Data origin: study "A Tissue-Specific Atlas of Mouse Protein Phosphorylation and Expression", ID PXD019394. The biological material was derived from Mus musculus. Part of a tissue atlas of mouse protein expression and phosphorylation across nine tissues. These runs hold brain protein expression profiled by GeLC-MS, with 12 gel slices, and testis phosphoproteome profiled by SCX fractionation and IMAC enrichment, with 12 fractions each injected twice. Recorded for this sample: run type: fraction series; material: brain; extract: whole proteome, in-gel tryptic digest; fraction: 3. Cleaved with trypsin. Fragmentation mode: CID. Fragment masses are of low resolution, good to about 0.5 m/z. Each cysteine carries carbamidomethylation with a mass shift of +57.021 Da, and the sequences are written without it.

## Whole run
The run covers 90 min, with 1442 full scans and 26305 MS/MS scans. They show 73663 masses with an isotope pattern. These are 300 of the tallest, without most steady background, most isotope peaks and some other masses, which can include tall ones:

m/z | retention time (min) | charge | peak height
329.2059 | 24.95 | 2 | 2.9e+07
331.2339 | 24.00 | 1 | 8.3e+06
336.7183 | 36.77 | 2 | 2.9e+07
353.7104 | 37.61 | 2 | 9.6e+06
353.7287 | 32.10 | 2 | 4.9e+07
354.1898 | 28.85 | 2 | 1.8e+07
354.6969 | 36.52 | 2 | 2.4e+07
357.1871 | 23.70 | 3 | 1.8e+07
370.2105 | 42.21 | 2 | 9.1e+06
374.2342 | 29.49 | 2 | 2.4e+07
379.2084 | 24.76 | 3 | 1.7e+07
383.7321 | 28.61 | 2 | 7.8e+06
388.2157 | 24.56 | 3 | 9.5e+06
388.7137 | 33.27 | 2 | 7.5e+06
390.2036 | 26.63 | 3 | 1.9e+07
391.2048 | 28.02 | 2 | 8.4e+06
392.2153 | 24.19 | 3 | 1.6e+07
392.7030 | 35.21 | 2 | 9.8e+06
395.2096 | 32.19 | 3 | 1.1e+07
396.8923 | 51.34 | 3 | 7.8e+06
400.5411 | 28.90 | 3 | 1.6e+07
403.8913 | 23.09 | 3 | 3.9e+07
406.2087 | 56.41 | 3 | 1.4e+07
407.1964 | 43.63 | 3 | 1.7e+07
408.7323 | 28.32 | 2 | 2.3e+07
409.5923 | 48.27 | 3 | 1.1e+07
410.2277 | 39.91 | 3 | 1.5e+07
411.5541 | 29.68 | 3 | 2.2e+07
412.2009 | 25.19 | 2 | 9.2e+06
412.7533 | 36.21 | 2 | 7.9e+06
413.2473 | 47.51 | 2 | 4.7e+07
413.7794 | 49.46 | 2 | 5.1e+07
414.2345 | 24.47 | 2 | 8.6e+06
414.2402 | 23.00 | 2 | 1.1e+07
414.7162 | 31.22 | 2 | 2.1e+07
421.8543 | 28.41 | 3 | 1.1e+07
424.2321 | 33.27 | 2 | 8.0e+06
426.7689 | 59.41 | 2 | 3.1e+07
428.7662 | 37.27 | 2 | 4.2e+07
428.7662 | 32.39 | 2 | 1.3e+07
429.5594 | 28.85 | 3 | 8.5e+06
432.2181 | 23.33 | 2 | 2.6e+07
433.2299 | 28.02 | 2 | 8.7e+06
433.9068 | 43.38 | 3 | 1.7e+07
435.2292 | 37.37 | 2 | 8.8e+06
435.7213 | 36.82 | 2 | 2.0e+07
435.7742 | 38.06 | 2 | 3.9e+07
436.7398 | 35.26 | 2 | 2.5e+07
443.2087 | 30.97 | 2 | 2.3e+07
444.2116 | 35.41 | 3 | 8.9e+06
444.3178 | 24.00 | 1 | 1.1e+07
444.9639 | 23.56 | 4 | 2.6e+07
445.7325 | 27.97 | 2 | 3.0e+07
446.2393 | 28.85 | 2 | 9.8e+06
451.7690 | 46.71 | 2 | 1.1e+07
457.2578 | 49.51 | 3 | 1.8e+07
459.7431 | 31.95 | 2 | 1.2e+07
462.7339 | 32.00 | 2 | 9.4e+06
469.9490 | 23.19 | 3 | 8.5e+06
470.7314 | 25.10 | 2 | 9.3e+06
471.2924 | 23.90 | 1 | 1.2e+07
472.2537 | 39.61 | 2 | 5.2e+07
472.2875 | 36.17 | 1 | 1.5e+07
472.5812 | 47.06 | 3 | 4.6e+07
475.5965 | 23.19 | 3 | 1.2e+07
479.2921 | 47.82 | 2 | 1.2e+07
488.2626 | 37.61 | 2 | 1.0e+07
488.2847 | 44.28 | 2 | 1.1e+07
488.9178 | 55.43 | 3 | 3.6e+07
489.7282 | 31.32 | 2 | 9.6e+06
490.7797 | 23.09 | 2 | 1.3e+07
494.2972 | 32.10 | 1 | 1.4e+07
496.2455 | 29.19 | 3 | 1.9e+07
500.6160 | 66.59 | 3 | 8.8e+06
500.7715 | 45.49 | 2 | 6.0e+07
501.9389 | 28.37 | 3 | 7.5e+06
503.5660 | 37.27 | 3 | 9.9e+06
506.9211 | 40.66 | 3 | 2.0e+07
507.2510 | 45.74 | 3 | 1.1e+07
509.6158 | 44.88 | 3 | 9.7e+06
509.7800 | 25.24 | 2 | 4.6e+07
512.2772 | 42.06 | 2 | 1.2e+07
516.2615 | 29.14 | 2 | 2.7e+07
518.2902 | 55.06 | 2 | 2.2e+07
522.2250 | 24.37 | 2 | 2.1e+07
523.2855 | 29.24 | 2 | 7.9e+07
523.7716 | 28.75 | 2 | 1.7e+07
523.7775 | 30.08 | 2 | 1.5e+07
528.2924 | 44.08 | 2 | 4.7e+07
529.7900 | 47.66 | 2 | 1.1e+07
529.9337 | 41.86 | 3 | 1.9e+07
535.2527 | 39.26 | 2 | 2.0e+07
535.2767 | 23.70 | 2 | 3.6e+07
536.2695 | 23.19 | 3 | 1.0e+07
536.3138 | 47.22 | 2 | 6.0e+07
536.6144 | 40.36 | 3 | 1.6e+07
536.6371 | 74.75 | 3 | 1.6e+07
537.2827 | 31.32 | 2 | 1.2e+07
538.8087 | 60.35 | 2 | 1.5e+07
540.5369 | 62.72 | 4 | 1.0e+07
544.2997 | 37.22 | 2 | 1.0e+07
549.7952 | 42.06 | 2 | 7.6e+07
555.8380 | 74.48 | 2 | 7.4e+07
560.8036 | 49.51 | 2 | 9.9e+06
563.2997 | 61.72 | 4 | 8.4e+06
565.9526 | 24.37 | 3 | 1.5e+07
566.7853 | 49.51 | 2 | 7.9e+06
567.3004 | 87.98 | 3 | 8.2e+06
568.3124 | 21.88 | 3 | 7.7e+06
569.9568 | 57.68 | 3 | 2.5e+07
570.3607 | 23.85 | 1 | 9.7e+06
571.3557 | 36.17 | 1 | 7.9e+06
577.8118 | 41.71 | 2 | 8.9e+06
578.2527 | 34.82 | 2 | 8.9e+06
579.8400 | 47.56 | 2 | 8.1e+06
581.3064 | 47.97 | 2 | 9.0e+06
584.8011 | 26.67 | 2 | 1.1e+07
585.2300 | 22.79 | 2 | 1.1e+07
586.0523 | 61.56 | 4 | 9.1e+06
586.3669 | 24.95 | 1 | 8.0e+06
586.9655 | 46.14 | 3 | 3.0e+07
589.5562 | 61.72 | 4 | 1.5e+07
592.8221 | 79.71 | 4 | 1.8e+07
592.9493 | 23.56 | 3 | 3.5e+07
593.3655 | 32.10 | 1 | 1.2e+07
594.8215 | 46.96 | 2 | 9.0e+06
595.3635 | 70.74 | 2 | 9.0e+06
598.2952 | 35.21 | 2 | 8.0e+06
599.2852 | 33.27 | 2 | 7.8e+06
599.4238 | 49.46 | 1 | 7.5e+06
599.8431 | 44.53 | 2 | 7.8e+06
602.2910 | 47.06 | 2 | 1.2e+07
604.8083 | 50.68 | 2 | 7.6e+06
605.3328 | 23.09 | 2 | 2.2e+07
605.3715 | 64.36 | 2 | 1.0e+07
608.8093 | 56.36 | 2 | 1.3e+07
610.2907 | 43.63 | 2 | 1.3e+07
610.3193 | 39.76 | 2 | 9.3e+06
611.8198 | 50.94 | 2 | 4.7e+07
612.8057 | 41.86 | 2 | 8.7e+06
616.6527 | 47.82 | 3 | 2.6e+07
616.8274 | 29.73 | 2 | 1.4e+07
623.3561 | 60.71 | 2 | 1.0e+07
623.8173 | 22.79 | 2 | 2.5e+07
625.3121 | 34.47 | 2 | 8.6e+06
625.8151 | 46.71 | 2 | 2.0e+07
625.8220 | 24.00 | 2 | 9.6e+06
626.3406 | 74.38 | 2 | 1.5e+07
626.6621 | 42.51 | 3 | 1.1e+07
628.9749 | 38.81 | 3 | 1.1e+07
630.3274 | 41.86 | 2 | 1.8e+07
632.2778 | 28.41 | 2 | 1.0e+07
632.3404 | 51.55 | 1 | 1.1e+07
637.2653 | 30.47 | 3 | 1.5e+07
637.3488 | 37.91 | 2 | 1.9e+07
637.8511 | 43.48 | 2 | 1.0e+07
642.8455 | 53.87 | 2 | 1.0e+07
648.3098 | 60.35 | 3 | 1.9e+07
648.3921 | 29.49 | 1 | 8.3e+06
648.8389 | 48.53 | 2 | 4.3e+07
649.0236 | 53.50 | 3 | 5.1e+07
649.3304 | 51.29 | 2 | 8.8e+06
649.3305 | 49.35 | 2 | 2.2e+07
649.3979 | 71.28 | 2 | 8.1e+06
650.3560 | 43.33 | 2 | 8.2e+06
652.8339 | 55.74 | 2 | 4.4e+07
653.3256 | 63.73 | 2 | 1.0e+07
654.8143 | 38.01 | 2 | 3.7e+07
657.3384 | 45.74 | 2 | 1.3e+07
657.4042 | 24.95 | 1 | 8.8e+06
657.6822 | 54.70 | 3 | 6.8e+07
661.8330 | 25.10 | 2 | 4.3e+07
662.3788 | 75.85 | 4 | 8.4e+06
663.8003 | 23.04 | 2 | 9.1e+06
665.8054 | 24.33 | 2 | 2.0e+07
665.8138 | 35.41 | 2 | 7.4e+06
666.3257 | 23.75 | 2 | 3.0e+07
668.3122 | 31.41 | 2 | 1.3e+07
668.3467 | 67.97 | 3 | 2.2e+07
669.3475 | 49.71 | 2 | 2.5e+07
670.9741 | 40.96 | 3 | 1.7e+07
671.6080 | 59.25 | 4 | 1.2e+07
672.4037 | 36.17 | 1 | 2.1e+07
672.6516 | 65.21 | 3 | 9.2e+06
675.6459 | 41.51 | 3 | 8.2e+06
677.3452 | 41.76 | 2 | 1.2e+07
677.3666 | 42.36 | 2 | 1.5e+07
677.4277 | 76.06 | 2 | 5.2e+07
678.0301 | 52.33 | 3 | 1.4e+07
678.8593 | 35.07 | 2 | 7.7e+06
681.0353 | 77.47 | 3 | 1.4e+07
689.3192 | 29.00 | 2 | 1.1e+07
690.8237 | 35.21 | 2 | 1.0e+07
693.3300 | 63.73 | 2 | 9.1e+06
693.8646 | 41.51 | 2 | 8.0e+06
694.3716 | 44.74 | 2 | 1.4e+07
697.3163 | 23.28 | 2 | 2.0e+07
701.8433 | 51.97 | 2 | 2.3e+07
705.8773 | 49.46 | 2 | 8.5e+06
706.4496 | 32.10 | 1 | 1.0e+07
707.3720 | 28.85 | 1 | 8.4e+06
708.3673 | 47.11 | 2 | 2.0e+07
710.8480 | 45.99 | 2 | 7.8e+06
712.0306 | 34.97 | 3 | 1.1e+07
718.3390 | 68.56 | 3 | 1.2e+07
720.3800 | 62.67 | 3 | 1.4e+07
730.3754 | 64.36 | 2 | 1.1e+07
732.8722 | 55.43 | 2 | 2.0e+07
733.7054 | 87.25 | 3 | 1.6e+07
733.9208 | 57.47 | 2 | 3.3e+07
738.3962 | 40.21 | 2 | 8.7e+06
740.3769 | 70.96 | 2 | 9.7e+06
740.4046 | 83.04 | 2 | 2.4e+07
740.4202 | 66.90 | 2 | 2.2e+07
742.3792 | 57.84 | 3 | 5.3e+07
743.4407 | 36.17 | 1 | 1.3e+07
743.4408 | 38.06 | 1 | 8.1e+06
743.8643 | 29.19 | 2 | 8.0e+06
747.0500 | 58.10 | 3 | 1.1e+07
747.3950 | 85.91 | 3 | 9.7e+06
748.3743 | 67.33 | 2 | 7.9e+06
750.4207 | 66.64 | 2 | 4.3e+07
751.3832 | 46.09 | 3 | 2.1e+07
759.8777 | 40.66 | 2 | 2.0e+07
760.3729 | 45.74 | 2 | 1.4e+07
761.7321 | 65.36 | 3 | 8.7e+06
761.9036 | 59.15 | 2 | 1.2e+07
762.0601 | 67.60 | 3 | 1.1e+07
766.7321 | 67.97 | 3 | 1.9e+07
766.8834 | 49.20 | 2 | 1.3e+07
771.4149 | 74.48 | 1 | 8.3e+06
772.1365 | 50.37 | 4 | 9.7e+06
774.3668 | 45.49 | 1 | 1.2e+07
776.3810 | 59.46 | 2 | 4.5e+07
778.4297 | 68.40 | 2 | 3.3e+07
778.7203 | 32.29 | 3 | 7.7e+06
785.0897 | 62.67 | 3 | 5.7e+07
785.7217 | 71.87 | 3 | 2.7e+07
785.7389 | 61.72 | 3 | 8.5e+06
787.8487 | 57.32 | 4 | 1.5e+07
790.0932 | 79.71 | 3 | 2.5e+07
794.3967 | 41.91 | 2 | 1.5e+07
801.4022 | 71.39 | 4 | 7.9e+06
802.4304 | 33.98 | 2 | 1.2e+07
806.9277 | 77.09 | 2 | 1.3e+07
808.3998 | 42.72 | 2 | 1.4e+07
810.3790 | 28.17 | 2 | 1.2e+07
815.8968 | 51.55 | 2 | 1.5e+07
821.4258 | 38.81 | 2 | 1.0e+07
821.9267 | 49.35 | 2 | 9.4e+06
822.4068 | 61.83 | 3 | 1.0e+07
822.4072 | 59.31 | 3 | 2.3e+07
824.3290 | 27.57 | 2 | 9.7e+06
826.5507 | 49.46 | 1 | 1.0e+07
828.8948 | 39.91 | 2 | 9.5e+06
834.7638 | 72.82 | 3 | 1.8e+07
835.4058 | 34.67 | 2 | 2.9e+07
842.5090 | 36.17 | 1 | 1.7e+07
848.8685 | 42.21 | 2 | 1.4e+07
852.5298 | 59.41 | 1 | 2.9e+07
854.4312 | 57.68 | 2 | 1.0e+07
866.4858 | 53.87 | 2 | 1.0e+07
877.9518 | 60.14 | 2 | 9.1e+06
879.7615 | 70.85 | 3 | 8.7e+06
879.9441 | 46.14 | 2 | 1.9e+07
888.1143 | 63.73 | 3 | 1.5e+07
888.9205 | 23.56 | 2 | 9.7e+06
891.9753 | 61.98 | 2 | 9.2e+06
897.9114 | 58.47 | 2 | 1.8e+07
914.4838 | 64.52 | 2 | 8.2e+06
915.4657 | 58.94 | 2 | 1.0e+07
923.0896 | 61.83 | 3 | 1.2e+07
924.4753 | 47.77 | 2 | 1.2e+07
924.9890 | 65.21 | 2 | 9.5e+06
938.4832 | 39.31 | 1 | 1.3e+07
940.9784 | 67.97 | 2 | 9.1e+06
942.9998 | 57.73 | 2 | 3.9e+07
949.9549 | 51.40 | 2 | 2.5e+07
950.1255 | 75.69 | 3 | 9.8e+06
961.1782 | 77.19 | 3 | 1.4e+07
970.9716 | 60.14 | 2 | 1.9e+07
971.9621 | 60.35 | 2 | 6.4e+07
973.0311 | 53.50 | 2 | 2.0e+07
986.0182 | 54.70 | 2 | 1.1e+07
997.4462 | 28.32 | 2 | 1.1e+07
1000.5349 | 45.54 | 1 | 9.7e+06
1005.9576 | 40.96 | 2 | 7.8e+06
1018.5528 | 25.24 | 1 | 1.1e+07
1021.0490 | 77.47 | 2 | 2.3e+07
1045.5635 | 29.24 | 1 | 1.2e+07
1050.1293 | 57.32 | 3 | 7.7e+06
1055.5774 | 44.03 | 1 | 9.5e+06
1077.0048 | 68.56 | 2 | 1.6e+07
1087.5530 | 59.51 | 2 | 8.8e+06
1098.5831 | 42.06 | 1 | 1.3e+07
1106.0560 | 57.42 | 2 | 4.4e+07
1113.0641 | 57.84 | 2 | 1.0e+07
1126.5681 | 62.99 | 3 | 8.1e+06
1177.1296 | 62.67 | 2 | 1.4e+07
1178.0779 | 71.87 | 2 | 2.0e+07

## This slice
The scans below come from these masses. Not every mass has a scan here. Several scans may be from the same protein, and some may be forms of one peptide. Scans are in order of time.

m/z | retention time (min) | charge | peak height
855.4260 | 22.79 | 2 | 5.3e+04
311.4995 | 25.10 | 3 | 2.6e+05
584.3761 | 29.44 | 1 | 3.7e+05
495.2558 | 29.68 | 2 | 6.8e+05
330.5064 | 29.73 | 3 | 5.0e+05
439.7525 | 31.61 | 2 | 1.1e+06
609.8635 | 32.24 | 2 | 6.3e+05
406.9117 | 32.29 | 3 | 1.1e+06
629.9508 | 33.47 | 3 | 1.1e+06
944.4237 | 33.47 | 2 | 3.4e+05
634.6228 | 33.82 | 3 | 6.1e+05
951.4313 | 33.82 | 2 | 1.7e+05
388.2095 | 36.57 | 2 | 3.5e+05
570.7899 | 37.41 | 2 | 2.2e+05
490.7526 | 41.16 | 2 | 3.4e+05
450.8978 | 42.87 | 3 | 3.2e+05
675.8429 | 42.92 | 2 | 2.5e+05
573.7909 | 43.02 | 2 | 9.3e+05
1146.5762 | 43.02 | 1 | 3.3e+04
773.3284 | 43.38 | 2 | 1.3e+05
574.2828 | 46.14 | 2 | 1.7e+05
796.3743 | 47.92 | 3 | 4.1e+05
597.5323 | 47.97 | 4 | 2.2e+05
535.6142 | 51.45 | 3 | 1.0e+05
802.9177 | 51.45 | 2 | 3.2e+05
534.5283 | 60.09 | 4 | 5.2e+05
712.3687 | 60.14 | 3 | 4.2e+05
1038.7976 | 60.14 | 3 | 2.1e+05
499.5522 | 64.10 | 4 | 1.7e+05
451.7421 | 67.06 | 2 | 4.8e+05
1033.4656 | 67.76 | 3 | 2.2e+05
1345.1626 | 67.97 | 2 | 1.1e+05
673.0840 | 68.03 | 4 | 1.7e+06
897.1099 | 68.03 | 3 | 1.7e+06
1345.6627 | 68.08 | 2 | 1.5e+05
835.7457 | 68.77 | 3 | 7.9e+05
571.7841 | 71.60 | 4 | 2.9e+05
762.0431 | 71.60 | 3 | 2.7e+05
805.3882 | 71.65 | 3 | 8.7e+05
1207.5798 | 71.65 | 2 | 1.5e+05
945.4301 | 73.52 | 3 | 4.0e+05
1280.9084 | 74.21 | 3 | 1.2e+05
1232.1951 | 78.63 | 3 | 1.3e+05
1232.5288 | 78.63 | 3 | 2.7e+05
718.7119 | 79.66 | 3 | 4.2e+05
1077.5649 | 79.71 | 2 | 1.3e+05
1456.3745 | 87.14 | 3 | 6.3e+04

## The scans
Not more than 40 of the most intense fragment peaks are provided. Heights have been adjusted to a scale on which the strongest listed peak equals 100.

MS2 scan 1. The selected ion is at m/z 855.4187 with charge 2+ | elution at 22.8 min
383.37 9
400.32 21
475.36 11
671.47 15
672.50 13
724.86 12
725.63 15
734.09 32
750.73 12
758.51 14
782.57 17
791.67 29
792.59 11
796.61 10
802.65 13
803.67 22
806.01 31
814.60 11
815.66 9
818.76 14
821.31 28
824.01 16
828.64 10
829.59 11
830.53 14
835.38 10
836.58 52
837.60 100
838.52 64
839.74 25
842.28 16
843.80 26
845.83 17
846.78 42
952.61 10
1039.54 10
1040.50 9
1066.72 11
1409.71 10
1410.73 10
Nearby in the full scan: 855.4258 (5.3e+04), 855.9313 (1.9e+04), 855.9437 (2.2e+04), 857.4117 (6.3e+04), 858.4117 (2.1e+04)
Marked peaks:
y5: 475.36
y7: 671.47
y8: 758.51
y11: 1066.72
y15++: 734.09
y16++: 791.67
b9: 952.61
b10: 1039.54
b14: 1409.71
b16++ or y16-H2O++: 782.57
prec-H2O++: 846.78
b14 iso1: 1410.73
Best candidate: KDAVTEGNHSPVSSPGK
Probability: 90%

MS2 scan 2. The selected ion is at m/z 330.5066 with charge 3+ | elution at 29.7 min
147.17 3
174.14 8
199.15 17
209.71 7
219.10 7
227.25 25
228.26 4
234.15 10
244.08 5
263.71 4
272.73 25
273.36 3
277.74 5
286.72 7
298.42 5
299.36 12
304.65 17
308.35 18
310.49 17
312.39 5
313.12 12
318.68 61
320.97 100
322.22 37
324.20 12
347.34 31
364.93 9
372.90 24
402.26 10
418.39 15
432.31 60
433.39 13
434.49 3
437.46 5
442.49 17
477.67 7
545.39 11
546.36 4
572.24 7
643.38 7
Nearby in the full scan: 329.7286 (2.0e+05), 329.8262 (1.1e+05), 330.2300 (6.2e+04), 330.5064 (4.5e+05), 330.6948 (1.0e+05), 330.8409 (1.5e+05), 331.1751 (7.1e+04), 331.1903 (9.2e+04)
Marked peaks:
y1: 147.17
y2: 234.15
y3: 347.34
y3++: 174.14
y4: 418.39
y4++: 209.71
y7++: 402.26
b3: 324.20
b5: 572.24
b6: 643.38
b5-H2O++: 277.74
Best candidate: DAHTFALSK
Probability: 99%

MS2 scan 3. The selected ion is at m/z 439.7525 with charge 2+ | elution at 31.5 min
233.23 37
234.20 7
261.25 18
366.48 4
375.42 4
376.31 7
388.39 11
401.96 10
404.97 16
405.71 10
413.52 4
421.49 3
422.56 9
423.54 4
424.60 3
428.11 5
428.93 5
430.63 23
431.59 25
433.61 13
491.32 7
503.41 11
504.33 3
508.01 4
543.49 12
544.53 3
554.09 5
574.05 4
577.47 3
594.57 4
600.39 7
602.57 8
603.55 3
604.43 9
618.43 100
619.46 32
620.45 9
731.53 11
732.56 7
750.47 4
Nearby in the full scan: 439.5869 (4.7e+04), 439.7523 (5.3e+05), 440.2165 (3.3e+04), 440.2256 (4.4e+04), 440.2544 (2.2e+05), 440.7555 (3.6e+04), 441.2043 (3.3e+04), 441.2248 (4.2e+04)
Marked peaks: no assignments
Best candidate: unidentified

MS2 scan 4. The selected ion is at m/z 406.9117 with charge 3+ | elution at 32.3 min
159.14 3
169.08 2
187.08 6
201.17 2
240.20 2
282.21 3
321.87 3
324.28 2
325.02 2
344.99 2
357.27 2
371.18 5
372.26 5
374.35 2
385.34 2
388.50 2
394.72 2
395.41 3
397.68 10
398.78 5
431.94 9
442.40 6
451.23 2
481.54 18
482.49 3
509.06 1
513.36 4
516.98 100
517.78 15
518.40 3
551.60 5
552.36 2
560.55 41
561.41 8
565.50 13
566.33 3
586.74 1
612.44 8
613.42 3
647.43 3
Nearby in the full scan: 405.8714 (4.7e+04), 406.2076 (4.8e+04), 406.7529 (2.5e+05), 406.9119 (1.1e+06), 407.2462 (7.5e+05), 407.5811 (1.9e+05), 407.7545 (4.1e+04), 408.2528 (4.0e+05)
Marked peaks:
y5: 647.43
y6++: 388.50
y7++: 431.94
y8++: 481.54
y9++: 516.98
y10++: 560.55
b2: 187.08
a2: 159.14
Best candidate: VSAVSKPVLYR
Probability: 99%

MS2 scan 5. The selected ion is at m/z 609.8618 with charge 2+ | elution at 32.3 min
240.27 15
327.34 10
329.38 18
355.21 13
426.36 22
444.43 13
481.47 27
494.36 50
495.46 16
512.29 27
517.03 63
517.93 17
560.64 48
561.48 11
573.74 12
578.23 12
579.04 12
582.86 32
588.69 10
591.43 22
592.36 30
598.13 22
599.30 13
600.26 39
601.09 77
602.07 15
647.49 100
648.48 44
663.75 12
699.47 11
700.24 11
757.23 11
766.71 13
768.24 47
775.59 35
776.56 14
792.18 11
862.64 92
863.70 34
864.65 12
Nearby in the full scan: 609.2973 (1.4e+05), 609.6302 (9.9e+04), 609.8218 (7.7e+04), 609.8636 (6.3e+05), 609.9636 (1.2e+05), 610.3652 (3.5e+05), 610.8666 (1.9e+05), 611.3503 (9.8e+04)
Same neutral mass as scan 4, in a different charge state and at about the same time. Shared peaks include scan 4's y5, y8++, y9++ and y10++.
Marked peaks:
y5: 647.49
y6: 775.59
y7: 862.64
y8++: 481.47
y9++: 517.03
y10++: 560.64
b5: 444.43
b3-H2O: 240.27
b5-H2O: 426.36
a4: 329.38
prec-H2O++: 601.09
y5 iso1: 648.48
y6 iso1: 776.56
y7 iso1: 863.70
Best candidate: VSAVSKPVLYR
Probability: 99%

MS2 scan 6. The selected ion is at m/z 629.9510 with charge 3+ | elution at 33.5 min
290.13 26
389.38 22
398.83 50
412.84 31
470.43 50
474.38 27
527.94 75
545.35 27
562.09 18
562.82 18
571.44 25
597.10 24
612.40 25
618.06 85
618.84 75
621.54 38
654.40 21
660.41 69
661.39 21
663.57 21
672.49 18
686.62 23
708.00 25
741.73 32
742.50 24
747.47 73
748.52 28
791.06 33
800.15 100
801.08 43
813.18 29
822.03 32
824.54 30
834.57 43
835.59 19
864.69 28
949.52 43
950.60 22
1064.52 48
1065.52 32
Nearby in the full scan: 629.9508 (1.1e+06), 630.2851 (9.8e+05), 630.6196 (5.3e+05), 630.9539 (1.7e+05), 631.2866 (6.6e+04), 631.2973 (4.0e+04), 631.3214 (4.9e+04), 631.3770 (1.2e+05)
Marked peaks:
y4: 474.38
y5: 545.35
y6: 660.41
y7: 747.47
y8: 834.57
y9: 949.52
y10: 1064.52
y12++: 618.06
y13++: 686.62
y15++: 800.15
y16++: 864.69
b2: 290.13
b5: 654.40
b7: 824.54
b7++: 412.84
b8++: 470.43
b9++: 527.94
b10++: 571.44
b12++: 672.49
b13++: 708.00
b15++: 822.03
b12-H2O++: 663.57
y6 iso1: 661.39
y7 iso1: 748.52
y8 iso1: 835.59
y9 iso1: 950.60
y10 iso1: 1065.52
Best candidate: CEVQHGIDDSSDAVEVK
Probability: 99%

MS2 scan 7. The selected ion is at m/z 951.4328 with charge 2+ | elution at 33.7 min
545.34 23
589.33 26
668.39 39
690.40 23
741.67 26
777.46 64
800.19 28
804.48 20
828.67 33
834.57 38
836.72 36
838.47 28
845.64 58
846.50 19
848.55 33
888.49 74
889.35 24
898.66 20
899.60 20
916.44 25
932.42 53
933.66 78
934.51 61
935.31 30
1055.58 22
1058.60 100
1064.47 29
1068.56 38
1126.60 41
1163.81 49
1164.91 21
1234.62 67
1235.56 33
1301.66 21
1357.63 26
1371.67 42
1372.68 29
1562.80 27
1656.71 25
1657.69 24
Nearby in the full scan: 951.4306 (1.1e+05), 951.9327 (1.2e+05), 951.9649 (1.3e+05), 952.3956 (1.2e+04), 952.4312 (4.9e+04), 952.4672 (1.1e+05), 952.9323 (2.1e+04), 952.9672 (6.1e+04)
Compared with scan 6, this peptide measures about 14.02 Da heavier. The peaks in common include that scan's y5, y8, y10 and y15++. Shifted by that mass: scan 6's b5 to 668.39, b7 to 838.47.
Marked peaks:
y5: 545.34
y8: 834.57
y10: 1064.47
y11++: 589.33
y12: 1234.62
y13: 1371.67
y15++: 800.19
b5: 668.39
b7: 838.47
b9: 1068.56
b12: 1357.63
b15: 1656.71
y14-H2O++: 741.67
y12 iso1: 1235.56
y13 iso1: 1372.68
b15 iso1: 1657.69
Best candidate: CE[Methyl]VQHGIDDSSDAVEVK
Probability: 90%

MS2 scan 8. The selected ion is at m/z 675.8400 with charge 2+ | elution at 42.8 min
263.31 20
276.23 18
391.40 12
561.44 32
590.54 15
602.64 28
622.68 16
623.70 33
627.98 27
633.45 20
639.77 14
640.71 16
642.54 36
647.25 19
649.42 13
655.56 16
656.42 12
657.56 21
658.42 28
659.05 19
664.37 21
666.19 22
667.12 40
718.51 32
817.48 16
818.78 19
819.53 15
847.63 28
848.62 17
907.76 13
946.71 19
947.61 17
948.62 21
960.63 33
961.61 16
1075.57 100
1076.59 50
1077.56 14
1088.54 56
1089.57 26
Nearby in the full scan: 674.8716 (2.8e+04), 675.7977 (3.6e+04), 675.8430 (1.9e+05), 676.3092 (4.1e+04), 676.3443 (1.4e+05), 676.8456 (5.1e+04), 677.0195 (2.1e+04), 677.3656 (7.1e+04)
Marked peaks:
y5: 647.25
y6: 718.51
y7: 847.63
y8: 960.63
y9: 1075.57
y10++: 602.64
b3: 391.40
b5: 633.45
b7: 817.48
b8: 946.71
y2 or b2: 276.23
prec-H2O++: 667.12
y7 iso1: 848.62
y8 iso1: 961.61
y9 iso1: 1076.59
Best candidate: FKDLEALEEEK
Probability: 99%

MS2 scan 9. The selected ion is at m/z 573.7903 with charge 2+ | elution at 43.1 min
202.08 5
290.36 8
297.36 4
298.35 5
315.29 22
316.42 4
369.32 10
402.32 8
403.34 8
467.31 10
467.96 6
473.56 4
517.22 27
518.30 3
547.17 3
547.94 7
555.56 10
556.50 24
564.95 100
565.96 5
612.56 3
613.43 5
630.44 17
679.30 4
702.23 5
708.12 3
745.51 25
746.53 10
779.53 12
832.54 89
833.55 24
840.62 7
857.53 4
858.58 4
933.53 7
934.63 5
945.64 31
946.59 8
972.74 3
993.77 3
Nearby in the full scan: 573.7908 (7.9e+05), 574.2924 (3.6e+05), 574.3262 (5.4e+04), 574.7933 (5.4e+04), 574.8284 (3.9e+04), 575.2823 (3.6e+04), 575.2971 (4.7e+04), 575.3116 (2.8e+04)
Marked peaks:
y2: 290.36
y3: 403.34
y6: 745.51
y7: 832.54
y8: 945.64
y8++: 473.56
b2: 202.08
b3: 315.29
b4: 402.32
b8: 857.53
b3-H2O: 297.36
b3-NH3: 298.35
b8-NH3: 840.62
y5 or b6: 630.44
prec-H2O++: 564.95
y6 iso1: 746.53
y7 iso1: 833.55
y8 iso1: 946.59
Best candidate: NSLSDLNIDR
Probability: 99%

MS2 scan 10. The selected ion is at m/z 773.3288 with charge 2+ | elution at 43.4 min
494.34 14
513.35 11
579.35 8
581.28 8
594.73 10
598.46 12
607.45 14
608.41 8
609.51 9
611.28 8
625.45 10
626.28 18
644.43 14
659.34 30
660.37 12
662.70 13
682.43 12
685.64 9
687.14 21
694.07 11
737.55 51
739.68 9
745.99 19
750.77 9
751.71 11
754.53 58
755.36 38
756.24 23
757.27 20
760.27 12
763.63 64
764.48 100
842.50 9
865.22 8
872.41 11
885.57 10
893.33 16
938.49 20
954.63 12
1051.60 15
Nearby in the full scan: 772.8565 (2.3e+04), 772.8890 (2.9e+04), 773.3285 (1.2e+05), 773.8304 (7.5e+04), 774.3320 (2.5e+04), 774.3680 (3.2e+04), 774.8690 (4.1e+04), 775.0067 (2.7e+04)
Marked peaks:
y6: 754.53
y8: 954.63
b8: 893.33
prec-H2O++: 764.48
Best candidate: QSSCESITDEFSR
Probability: 90%

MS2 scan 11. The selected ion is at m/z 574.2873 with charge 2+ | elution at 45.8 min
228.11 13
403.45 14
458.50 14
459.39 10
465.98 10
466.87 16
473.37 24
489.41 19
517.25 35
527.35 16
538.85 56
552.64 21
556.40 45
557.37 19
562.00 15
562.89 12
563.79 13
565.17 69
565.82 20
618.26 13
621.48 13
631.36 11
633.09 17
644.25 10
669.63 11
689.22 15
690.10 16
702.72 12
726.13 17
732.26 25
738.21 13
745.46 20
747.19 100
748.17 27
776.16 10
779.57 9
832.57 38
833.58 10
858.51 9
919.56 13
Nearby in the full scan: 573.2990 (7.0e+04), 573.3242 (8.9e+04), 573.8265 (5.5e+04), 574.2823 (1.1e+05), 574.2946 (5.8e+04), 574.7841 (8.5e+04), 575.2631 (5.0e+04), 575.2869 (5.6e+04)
Marked peaks:
y4: 517.25
y7: 832.57
y8++: 473.37
b6: 631.36
b8: 858.51
y3 or b4: 403.45
y6 or b7: 745.46
prec-H2O++: 565.17
y7 iso1: 833.58
Best candidate: N[Deamidated]SLSDLNIDR
Probability: 95%

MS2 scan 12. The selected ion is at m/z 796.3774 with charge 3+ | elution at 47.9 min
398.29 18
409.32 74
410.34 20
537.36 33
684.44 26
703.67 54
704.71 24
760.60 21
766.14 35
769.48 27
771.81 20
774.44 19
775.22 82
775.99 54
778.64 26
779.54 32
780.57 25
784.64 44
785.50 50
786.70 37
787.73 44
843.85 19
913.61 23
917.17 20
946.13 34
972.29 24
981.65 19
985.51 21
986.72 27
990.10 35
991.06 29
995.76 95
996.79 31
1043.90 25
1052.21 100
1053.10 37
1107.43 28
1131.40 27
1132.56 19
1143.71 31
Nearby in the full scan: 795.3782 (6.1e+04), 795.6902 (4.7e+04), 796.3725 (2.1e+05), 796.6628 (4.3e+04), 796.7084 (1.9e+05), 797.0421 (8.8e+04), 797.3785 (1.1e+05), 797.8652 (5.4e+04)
Marked peaks:
y3: 409.32
y4: 537.36
y5: 684.44
y6: 785.50
y7: 913.61
y9: 1143.71
y15++: 946.13
y16++: 995.76
y17++: 1052.21
b3: 398.29
b16++: 990.10
b18++: 1107.43
y16-H2O++: 986.72
b15-H2O++: 917.17
y3 iso1: 410.34
Best candidate: M[Oxidation]HIVEQTEFIDDQTFQPHR
Probability: 99%

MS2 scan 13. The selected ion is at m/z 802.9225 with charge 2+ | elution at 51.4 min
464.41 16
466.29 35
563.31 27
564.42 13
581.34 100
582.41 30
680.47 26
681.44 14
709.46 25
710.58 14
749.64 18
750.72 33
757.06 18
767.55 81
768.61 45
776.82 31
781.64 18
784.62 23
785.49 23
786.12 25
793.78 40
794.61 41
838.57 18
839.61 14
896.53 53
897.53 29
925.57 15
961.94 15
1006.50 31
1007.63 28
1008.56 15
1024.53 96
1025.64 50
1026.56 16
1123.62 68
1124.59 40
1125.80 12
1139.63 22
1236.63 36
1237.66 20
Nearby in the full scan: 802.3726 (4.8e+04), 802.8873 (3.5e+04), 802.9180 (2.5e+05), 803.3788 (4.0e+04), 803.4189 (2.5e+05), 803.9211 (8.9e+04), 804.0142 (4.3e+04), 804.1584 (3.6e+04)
Marked peaks:
y3: 466.29
y4: 581.34
y5: 680.47
y6: 767.55
y7: 896.53
y8: 1024.53
y9: 1123.62
y10: 1236.63
b7: 709.46
b8: 838.57
b9: 925.57
b11: 1139.63
b5-H2O: 464.41
y4-H2O or b6-H2O: 563.31
prec-H2O++: 793.78
y4 iso1: 582.41
y5 iso1: 681.44
b7 iso1: 710.58
y6 iso1: 768.61
y7 iso1: 897.53
y8 iso1: 1025.64
y9 iso1: 1124.59
y10 iso1: 1237.66
Best candidate: GPTLLVQESVDYQR
Probability: 90%

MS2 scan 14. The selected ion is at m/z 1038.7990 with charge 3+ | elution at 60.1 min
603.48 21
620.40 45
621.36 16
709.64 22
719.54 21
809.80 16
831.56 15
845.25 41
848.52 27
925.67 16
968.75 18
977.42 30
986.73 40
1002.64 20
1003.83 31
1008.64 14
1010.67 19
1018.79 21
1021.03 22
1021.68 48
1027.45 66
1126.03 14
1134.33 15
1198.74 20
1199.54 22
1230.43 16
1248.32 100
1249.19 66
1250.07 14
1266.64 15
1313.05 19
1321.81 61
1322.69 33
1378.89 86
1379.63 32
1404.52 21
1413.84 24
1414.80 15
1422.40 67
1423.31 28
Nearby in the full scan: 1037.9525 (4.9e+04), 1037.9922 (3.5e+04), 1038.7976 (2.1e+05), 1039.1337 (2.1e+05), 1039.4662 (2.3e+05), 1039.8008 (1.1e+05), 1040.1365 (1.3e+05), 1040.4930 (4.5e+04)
Marked peaks:
y5: 620.40
y6: 719.54
y7: 848.52
y8: 977.42
y11: 1266.64
b12++: 709.64
b14++: 809.80
b15++: 845.25
b17++: 968.75
b20++: 1134.33
b21++: 1198.74
b22++: 1248.32
b23++: 1321.81
b24++: 1378.89
b25++: 1422.40
y7-NH3: 831.56
y5 iso1: 621.36
Best candidate: NIIEATHM[Oxidation]YDNVAEACSTTEEVFNSPR
Probability: 99%

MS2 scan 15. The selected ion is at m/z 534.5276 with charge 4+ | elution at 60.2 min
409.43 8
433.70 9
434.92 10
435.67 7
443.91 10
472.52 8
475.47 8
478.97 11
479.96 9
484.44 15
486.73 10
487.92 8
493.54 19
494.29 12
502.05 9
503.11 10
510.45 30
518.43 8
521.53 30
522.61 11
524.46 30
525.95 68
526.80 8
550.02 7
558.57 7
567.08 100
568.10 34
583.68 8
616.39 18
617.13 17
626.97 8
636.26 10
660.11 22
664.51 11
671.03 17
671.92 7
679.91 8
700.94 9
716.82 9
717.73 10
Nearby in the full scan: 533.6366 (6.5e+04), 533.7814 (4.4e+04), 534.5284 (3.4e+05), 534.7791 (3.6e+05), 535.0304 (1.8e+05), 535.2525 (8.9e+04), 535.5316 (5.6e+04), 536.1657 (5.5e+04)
Marked peaks:
y6: 664.51
y10++: 567.08
y12++: 660.11
b8++: 409.43
b13++: 679.91
b6 or y11++: 616.39
Best candidate: SSHCGSSNSVLLELPIGLHK
Probability: 90%

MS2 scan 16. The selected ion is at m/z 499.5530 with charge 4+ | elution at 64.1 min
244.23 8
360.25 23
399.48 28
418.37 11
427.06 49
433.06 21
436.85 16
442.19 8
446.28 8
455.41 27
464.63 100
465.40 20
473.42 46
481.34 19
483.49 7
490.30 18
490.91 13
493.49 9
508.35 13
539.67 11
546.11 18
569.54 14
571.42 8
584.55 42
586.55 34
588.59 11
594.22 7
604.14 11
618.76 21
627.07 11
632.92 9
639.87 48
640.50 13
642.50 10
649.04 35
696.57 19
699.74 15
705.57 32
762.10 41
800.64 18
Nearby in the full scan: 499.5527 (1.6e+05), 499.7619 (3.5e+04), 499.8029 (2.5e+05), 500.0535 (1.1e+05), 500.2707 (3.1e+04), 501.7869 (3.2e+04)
Marked peaks:
y3: 360.25
y4: 473.42
y5: 586.55
y6: 699.74
y7: 800.64
b7++: 436.85
b8++: 493.49
b10+++: 399.48
b11++: 649.04
b12++: 705.57
b13++: 762.10
y4-H2O: 455.41
b12-H2O++: 696.57
a2 or y2-NH3: 244.23
y5-NH3 or y15-H2O+++: 569.54
Best candidate: RDNHLVHLPLTLILVNK
Probability: 90%

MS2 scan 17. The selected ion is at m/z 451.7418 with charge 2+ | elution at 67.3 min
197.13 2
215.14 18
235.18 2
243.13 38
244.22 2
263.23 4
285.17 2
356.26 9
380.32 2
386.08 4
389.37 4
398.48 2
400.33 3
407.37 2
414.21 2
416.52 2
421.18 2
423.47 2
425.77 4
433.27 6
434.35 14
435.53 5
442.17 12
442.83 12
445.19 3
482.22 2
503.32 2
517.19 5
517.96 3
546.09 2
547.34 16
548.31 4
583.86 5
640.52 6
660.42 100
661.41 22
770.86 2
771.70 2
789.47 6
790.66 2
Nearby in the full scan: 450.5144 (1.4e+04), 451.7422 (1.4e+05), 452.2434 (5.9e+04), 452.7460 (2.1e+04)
Marked peaks:
y2: 263.23
y3: 400.33
y4: 547.34
y5: 660.42
y6: 789.47
b2: 243.13
b3: 356.26
b4: 503.32
b5: 640.52
a2: 215.14
prec-H2O++: 442.83
y4 iso1: 548.31
y5 iso1: 661.41
y6 iso1: 790.66
Best candidate: LELFHPF
Probability: 99%

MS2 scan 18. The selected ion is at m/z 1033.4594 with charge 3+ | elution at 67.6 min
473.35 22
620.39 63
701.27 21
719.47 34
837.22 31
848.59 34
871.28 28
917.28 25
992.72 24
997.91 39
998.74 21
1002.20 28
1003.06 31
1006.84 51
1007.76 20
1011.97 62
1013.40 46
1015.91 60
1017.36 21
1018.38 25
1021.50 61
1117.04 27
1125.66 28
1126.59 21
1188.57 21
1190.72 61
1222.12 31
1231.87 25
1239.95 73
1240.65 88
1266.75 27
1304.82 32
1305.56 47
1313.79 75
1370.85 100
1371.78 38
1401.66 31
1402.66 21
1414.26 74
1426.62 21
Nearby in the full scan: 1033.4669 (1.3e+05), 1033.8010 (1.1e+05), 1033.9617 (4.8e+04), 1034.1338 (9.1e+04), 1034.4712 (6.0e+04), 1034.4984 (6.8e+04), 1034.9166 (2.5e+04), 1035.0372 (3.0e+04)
Relative to scan 14, this peptide measures about 16.02 Da lighter. The peaks in common include that scan's y5, y6, y7 and y11. Shifted by that mass, divided by the ion's charge: that scan's b15++ to 837.22, b21++ to 1190.72, b22++ to 1239.95, b23++ to 1313.79, b24++ to 1370.85.
Marked peaks:
y4: 473.35
y5: 620.39
y6: 719.47
y7: 848.59
y11: 1266.75
y12: 1426.62
y18++: 1013.40
b10: 1188.57
b12: 1401.66
b15++: 837.22
b16++: 917.28
b21++: 1190.72
b22++: 1239.95
b23++: 1313.79
b24++: 1370.85
b25++: 1414.26
y23-H2O+++: 871.28
b18-H2O++: 1002.20
b20-H2O++: 1117.04
b23-H2O++: 1304.82
b12++ or y6-H2O: 701.27
b12 iso1: 1402.66
Best candidate: NIIEATHMYDNVAEACSTTEEVFNSPR
Probability: 90%

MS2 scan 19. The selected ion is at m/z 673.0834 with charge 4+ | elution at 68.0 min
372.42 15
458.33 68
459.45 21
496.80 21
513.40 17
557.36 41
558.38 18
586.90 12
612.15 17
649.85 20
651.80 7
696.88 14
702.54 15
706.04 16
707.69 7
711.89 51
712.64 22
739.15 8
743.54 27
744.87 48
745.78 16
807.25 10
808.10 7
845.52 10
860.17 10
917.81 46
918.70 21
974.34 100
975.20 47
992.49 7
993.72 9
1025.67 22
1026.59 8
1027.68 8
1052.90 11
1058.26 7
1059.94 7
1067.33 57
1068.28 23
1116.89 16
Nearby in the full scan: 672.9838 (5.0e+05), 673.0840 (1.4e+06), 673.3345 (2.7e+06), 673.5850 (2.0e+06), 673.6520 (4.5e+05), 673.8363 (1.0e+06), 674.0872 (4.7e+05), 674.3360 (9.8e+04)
Marked peaks:
y3: 458.33
y4: 557.36
y5++: 372.42
y15++: 993.72
b14++: 860.17
b15++: 917.81
b15+++: 612.15
b16++: 974.34
b16+++: 649.85
b17++: 1067.33
b17+++: 711.89
b18++: 1116.89
b18+++: 744.87
b17-H2O++: 1058.26
y5 or y11++: 743.54
y3 iso1: 459.45
y4 iso1: 558.38
Best candidate: FKDLEALEEEKEQEDLWVWPR
Probability: 90%

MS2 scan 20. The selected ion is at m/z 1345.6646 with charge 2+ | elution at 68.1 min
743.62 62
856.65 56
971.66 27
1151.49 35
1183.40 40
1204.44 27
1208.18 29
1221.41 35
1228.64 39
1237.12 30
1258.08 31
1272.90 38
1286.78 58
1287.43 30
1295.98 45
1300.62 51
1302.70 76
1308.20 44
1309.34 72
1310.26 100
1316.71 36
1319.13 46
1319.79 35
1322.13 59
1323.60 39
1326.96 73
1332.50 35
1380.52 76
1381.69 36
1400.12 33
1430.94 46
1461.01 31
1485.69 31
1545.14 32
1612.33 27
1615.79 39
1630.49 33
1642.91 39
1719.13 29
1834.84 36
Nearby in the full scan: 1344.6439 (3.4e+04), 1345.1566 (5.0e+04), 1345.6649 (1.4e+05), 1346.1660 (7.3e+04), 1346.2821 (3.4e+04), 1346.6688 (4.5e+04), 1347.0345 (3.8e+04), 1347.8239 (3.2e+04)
Marked peaks:
y6: 856.65
y7: 971.66
y9: 1228.64
y11: 1485.69
b10: 1204.44
b14: 1719.13
y5 or y11++: 743.62
Best candidate: FKDLEALEEEKEQEDLWVWPR via the M+1 peak
Probability: 90%

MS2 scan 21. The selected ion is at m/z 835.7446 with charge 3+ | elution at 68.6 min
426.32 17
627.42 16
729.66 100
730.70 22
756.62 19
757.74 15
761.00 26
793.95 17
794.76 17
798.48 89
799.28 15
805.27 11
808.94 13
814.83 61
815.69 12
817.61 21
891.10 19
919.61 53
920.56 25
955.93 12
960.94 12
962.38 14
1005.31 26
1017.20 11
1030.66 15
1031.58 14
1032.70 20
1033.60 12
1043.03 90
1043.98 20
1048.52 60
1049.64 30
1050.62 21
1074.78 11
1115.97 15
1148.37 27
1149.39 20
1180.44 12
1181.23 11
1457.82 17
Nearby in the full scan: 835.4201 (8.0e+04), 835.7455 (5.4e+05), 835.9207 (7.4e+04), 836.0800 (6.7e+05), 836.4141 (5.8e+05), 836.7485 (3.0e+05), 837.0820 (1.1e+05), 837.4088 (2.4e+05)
Marked peaks:
y5: 627.42
y6: 756.62
y7: 919.61
y8: 1032.70
y12: 1457.82
y12++: 729.66
y16++: 960.94
y17++: 1017.20
y18++: 1074.78
y19++: 1148.37
y20+++: 798.48
b9: 1048.52
b14++: 793.95
b19++: 1115.97
b20++: 1180.44
b9-H2O: 1030.66
y7 iso1: 920.56
y8 iso1: 1033.60
b9 iso1: 1049.64
Best candidate: IPFDLM[Oxidation]DTVPAEQLYETHLEK
Probability: 99%

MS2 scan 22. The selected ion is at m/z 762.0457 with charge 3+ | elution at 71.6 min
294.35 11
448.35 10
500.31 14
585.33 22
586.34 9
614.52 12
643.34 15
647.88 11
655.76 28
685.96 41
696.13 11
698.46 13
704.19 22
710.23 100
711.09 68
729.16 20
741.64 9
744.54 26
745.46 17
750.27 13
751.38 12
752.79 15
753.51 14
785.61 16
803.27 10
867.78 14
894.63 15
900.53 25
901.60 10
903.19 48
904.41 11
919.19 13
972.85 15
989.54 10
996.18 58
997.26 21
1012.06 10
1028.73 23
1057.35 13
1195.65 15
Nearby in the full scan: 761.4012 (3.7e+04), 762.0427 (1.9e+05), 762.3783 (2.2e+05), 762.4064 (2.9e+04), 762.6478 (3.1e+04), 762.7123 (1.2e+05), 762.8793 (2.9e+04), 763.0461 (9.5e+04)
Marked peaks:
y3: 448.35
y4: 585.33
y5: 698.46
y6: 785.61
y7: 900.53
y10++: 614.52
y11++: 696.13
y12++: 752.79
y13++: 803.27
y14++: 867.78
y15++: 903.19
y16++: 996.18
y17+++: 710.23
b3: 294.35
b8: 894.63
b11++: 643.34
b16++: 919.19
b17++: 1012.06
b13-H2O++: 741.64
a7: 753.51
y4 iso1: 586.34
y7 iso1: 901.60
Best candidate: VGHWAETLYLDVDSIHWSR
Probability: 99%

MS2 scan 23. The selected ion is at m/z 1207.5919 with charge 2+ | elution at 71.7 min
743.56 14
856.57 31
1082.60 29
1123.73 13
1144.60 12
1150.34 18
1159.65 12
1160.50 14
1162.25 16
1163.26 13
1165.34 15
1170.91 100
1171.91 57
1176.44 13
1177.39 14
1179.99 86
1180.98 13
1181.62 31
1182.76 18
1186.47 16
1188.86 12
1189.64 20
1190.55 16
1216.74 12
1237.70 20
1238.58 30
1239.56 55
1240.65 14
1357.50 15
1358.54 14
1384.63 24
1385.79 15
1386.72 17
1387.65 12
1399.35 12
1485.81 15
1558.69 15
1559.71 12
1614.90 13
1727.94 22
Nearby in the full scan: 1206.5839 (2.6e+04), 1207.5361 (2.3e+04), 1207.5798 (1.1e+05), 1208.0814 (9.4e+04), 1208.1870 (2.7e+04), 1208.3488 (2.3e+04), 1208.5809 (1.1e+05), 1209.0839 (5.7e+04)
Marked peaks:
y6: 856.57
y10: 1357.50
y11: 1485.81
y12: 1614.90
y18++: 1150.34
b10: 1186.47
b13: 1558.69
y8-H2O: 1082.60
y5 or y11++: 743.56
y10 iso1: 1358.54
b13 iso1: 1559.71
Best candidate: DLEALEEEKEQEDLWVWPR
Probability: 90%

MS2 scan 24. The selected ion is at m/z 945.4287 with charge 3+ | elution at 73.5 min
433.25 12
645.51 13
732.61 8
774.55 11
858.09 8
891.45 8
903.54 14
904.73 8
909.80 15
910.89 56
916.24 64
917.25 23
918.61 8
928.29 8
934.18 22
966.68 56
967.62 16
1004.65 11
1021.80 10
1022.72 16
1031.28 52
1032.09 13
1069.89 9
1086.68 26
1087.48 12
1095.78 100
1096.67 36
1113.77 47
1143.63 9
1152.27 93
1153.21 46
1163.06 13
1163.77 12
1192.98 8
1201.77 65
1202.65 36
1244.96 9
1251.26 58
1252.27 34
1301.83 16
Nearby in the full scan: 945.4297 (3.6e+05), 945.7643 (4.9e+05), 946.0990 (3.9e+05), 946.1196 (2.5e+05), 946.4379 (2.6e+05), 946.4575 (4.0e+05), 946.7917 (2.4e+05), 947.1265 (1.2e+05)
Marked peaks:
y15++: 916.24
y16++: 966.68
y17++: 1031.28
y18++: 1095.78
y19++: 1152.27
y20++: 1201.77
y21++: 1251.26
b3: 433.25
b5: 645.51
b7: 903.54
b8: 1004.65
y18-H2O++: 1086.68
y13++ or b6: 774.55
b7 iso1: 904.73
Best candidate: WFVVLEETPWDATSHIDNM[Oxidation]ENER
Probability: 90%

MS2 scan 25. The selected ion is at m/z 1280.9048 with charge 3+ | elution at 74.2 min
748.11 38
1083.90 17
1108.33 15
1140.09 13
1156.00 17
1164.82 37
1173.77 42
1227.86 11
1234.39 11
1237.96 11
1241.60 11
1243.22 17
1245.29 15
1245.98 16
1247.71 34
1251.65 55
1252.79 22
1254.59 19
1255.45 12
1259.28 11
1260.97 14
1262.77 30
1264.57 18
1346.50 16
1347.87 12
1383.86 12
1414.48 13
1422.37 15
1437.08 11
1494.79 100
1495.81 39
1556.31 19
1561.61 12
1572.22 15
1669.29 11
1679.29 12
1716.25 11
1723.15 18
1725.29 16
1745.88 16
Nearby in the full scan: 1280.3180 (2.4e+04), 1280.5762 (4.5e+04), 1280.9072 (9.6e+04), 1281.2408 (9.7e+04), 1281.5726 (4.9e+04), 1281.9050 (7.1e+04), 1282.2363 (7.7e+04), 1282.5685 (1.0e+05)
Marked peaks:
y13: 1494.79
y13++: 748.11
y19++: 1083.90
y20++: 1140.09
y22++: 1247.71
y30++: 1679.29
b13: 1346.50
b15: 1561.61
b17: 1745.88
b22++: 1173.77
b32++: 1725.29
b21-H2O++: 1108.33
b22-H2O++: 1164.82
b27-H2O++: 1422.37
b32-H2O++: 1716.25
y31++ or y15: 1723.15
y13 iso1: 1495.81
Best candidate: NPPSSSEESTGSWSQLANEEDIPDDTSSFLQLSER via the M+1 peak
Probability: 55%

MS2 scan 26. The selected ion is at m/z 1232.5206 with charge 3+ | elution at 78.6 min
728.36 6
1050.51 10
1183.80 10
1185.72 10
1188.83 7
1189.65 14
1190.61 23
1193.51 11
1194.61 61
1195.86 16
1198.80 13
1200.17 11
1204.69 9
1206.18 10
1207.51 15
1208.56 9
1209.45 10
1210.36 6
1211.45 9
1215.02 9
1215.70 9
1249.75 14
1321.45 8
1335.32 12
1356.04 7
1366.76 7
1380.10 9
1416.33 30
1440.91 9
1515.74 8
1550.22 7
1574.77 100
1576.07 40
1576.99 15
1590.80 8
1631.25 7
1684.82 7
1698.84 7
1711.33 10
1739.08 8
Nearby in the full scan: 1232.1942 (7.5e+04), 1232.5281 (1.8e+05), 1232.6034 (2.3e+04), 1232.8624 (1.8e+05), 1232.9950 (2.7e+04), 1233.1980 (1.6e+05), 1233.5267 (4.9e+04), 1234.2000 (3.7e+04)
Marked peaks:
y25++: 1416.33
y28++: 1574.77
y28+++: 1050.51
y29++: 1631.25
y30++: 1711.33
b12: 1366.76
b22-H2O++: 1209.45
Best candidate: CLCLPGYGGDLCDVGLHFCSPGWEAFQGACYK via the M+1 peak
Probability: 45%

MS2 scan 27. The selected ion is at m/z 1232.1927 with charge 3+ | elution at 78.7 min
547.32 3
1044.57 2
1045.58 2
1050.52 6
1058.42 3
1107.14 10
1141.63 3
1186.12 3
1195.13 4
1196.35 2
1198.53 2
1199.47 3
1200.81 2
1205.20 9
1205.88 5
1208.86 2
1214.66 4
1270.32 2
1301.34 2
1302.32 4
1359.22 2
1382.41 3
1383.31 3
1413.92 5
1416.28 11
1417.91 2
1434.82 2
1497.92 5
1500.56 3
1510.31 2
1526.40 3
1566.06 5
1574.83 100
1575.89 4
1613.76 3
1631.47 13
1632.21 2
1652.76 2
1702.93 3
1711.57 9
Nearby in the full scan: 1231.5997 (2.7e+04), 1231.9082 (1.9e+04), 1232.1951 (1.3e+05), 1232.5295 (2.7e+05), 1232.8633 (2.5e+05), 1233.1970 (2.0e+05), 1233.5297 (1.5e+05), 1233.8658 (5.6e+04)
Marked peaks:
y13: 1500.56
y19++: 1107.14
y23++: 1359.22
y25++: 1416.28
y26++: 1497.92
y27++: 1526.40
y28++: 1574.83
y29++: 1631.47
y30++: 1711.57
b4: 547.32
b20++: 1141.63
Best candidate: CLCLPGYGGDLCDVGLHFCSPGWEAFQGACYK
Probability: 90%

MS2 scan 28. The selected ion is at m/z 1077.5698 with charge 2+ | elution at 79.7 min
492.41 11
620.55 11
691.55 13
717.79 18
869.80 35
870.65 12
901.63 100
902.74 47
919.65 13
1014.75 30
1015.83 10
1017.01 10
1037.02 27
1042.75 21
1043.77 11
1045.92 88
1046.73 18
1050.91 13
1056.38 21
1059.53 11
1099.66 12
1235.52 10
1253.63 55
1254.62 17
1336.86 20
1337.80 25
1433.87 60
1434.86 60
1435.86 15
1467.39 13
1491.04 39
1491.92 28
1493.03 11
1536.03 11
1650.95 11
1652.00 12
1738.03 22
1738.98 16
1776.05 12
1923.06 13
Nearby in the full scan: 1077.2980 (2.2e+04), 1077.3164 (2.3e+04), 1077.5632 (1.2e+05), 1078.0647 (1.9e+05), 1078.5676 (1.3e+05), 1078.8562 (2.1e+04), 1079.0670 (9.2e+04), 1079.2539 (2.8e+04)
Marked peaks:
y4: 492.41
y5: 620.55
y6: 691.55
y8: 901.63
y9: 1014.75
y12: 1336.86
y13: 1433.87
y13++: 717.79
y14: 1491.04
y15: 1650.95
y16: 1738.03
y16++: 869.80
b12: 1253.63
b17: 1776.05
b18: 1923.06
y8 iso1: 902.74
y9 iso1: 1015.83
b12 iso1: 1254.62
y13 iso1: 1434.86
y14 iso1: 1491.92
y15 iso1: 1652.00
y16 iso1: 1738.98
Best candidate: M[Oxidation]GLVSCGPPPQLPLAQIFGR
Probability: 99%

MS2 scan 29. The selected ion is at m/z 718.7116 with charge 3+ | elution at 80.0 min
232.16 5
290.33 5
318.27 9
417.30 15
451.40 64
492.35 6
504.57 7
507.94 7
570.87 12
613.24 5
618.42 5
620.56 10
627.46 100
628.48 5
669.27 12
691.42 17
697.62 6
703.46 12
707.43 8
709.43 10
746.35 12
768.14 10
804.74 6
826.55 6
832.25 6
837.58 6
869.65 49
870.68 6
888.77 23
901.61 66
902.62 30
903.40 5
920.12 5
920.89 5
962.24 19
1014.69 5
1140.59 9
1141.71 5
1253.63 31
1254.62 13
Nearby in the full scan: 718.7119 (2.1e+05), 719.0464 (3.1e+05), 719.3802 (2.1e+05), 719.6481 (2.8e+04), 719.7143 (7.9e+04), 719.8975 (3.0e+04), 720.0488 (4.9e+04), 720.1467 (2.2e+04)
Same neutral mass as scan 28, in a different charge state and at about the same time. Recurring here: that scan's b12, y4, y6, y8, y9 and y16++.
Marked peaks:
y2: 232.16
y4: 492.35
y6: 691.42
y7: 804.74
y8: 901.61
y8++: 451.40
y9: 1014.69
y9++: 507.94
y12++: 669.27
y14++: 746.35
y16++: 869.65
b3: 318.27
b4: 417.30
b11: 1140.59
b11++: 570.87
b12: 1253.63
b12++: 627.46
b15++: 768.14
b16++: 832.25
b17++: 888.77
b18++: 962.24
b7-H2O: 703.46
b12-H2O++: 618.42
a3: 290.33
y11++ or y5: 620.56
y8 iso1: 902.62
b11 iso1: 1141.71
b12 iso1: 1254.62
Best candidate: M[Oxidation]GLVSCGPPPQLPLAQIFGR
Probability: 99%

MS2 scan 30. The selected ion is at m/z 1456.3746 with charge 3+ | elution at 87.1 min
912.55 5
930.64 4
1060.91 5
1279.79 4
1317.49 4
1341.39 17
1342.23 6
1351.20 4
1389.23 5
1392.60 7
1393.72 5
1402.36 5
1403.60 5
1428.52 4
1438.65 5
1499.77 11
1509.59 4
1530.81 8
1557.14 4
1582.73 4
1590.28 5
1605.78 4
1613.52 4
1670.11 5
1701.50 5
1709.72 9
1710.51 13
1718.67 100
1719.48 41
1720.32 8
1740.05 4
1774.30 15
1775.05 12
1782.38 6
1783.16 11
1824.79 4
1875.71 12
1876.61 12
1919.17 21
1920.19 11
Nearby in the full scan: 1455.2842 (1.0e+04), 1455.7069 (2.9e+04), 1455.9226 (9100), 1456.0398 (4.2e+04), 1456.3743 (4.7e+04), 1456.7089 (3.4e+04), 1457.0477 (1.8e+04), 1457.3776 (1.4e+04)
Marked peaks: no assignments
Best candidate: not identified

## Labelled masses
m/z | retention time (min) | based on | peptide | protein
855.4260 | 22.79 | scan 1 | KDAVTEGNHSPVSSPGK | Sphkap
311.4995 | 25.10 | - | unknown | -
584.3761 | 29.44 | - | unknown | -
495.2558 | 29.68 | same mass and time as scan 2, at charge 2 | DAHTFALSK | Arhgap35
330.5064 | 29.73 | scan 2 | DAHTFALSK | Arhgap35
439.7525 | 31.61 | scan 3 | unknown | -
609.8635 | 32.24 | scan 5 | VSAVSKPVLYR | Arhgap35
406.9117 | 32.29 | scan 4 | VSAVSKPVLYR | Arhgap35
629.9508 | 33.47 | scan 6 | CEVQHGIDDSSDAVEVK | Bcan
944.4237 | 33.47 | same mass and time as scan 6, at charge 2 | CEVQHGIDDSSDAVEVK | Bcan
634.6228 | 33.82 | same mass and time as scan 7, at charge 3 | CE[Methyl]VQHGIDDSSDAVEVK | Bcan
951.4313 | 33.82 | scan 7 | CE[Methyl]VQHGIDDSSDAVEVK | Bcan
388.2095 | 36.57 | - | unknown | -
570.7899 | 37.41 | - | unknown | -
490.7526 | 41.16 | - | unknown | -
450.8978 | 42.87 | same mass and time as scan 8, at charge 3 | FKDLEALEEEK | Bcan
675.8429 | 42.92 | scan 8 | FKDLEALEEEK | Bcan
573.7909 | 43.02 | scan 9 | NSLSDLNIDR | Arhgap35
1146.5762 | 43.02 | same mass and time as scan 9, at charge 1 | NSLSDLNIDR | Arhgap35
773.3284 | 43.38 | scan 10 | QSSCESITDEFSR | Sphkap
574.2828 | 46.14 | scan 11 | N[Deamidated]SLSDLNIDR | Arhgap35
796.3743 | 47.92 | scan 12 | M[Oxidation]HIVEQTEFIDDQTFQPHR | Arhgap35
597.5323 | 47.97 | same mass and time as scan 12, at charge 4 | M[Oxidation]HIVEQTEFIDDQTFQPHR | Arhgap35
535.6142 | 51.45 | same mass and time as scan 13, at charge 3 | GPTLLVQESVDYQR | Sphkap
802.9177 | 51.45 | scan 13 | GPTLLVQESVDYQR | Sphkap
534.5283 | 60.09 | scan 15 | SSHCGSSNSVLLELPIGLHK | Arhgap35
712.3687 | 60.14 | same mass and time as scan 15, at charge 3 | SSHCGSSNSVLLELPIGLHK | Arhgap35
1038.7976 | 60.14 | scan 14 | NIIEATHM[Oxidation]YDNVAEACSTTEEVFNSPR | Arhgap35
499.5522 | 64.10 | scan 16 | RDNHLVHLPLTLILVNK | Arhgap35
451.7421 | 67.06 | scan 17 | LELFHPF | Arhgap35
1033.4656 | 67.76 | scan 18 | NIIEATHMYDNVAEACSTTEEVFNSPR | Arhgap35
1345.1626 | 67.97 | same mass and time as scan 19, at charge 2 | FKDLEALEEEKEQEDLWVWPR | Bcan
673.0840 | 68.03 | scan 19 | FKDLEALEEEKEQEDLWVWPR | Bcan
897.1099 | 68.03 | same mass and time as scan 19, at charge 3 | FKDLEALEEEKEQEDLWVWPR | Bcan
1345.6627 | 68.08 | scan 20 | FKDLEALEEEKEQEDLWVWPR via the M+1 peak | Bcan
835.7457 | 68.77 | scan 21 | IPFDLM[Oxidation]DTVPAEQLYETHLEK | Arhgap35
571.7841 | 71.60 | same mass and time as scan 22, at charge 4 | VGHWAETLYLDVDSIHWSR | Grm3
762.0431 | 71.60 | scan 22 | VGHWAETLYLDVDSIHWSR | Grm3
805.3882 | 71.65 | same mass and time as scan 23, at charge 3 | DLEALEEEKEQEDLWVWPR | Bcan
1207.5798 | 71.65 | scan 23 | DLEALEEEKEQEDLWVWPR | Bcan
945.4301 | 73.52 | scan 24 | WFVVLEETPWDATSHIDNM[Oxidation]ENER | Arhgap35
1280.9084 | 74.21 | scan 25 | NPPSSSEESTGSWSQLANEEDIPDDTSSFLQLSER via the M+1 peak (uncertain) | Sphkap, if the peptide is right
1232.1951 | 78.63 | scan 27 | CLCLPGYGGDLCDVGLHFCSPGWEAFQGACYK | Bcan
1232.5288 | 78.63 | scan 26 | CLCLPGYGGDLCDVGLHFCSPGWEAFQGACYK via the M+1 peak (only a guess) | Bcan, if the peptide is right
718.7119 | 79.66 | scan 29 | M[Oxidation]GLVSCGPPPQLPLAQIFGR | Bcan
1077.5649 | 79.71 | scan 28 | M[Oxidation]GLVSCGPPPQLPLAQIFGR | Bcan
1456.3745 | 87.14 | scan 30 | unknown | -

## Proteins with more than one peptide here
- Scans 1, 10 and 13: 3 peptides of A-kinase anchor protein SPHKAP (Sphkap, Q6NSW3). These scans cover residues 1104-1116 and 1346-1376 of its 1687 residues. Scan 25 may belong here too.
- Scans 2, 4, 5, 9, 11, 12, 14, 15, 16, 17, 18, 21 and 24: 10 peptides of Rho GTPase-activating protein 35 (Arhgap35, Q91YM2). These scans cover residues 91-109, 212-220, 379-422, 588-597, 689-705, 811-830, 931-937, 946-972 and 1149-1159 of its 1499 residues.
- Scans 6, 7, 8, 19, 20, 23, 27, 28 and 29: 6 peptides of Brevican core protein (Bcan, Q61361). These scans cover residues 136-152, 454-474, 646-677 and 786-805 of its 883 residues. Scan 26 may belong here too.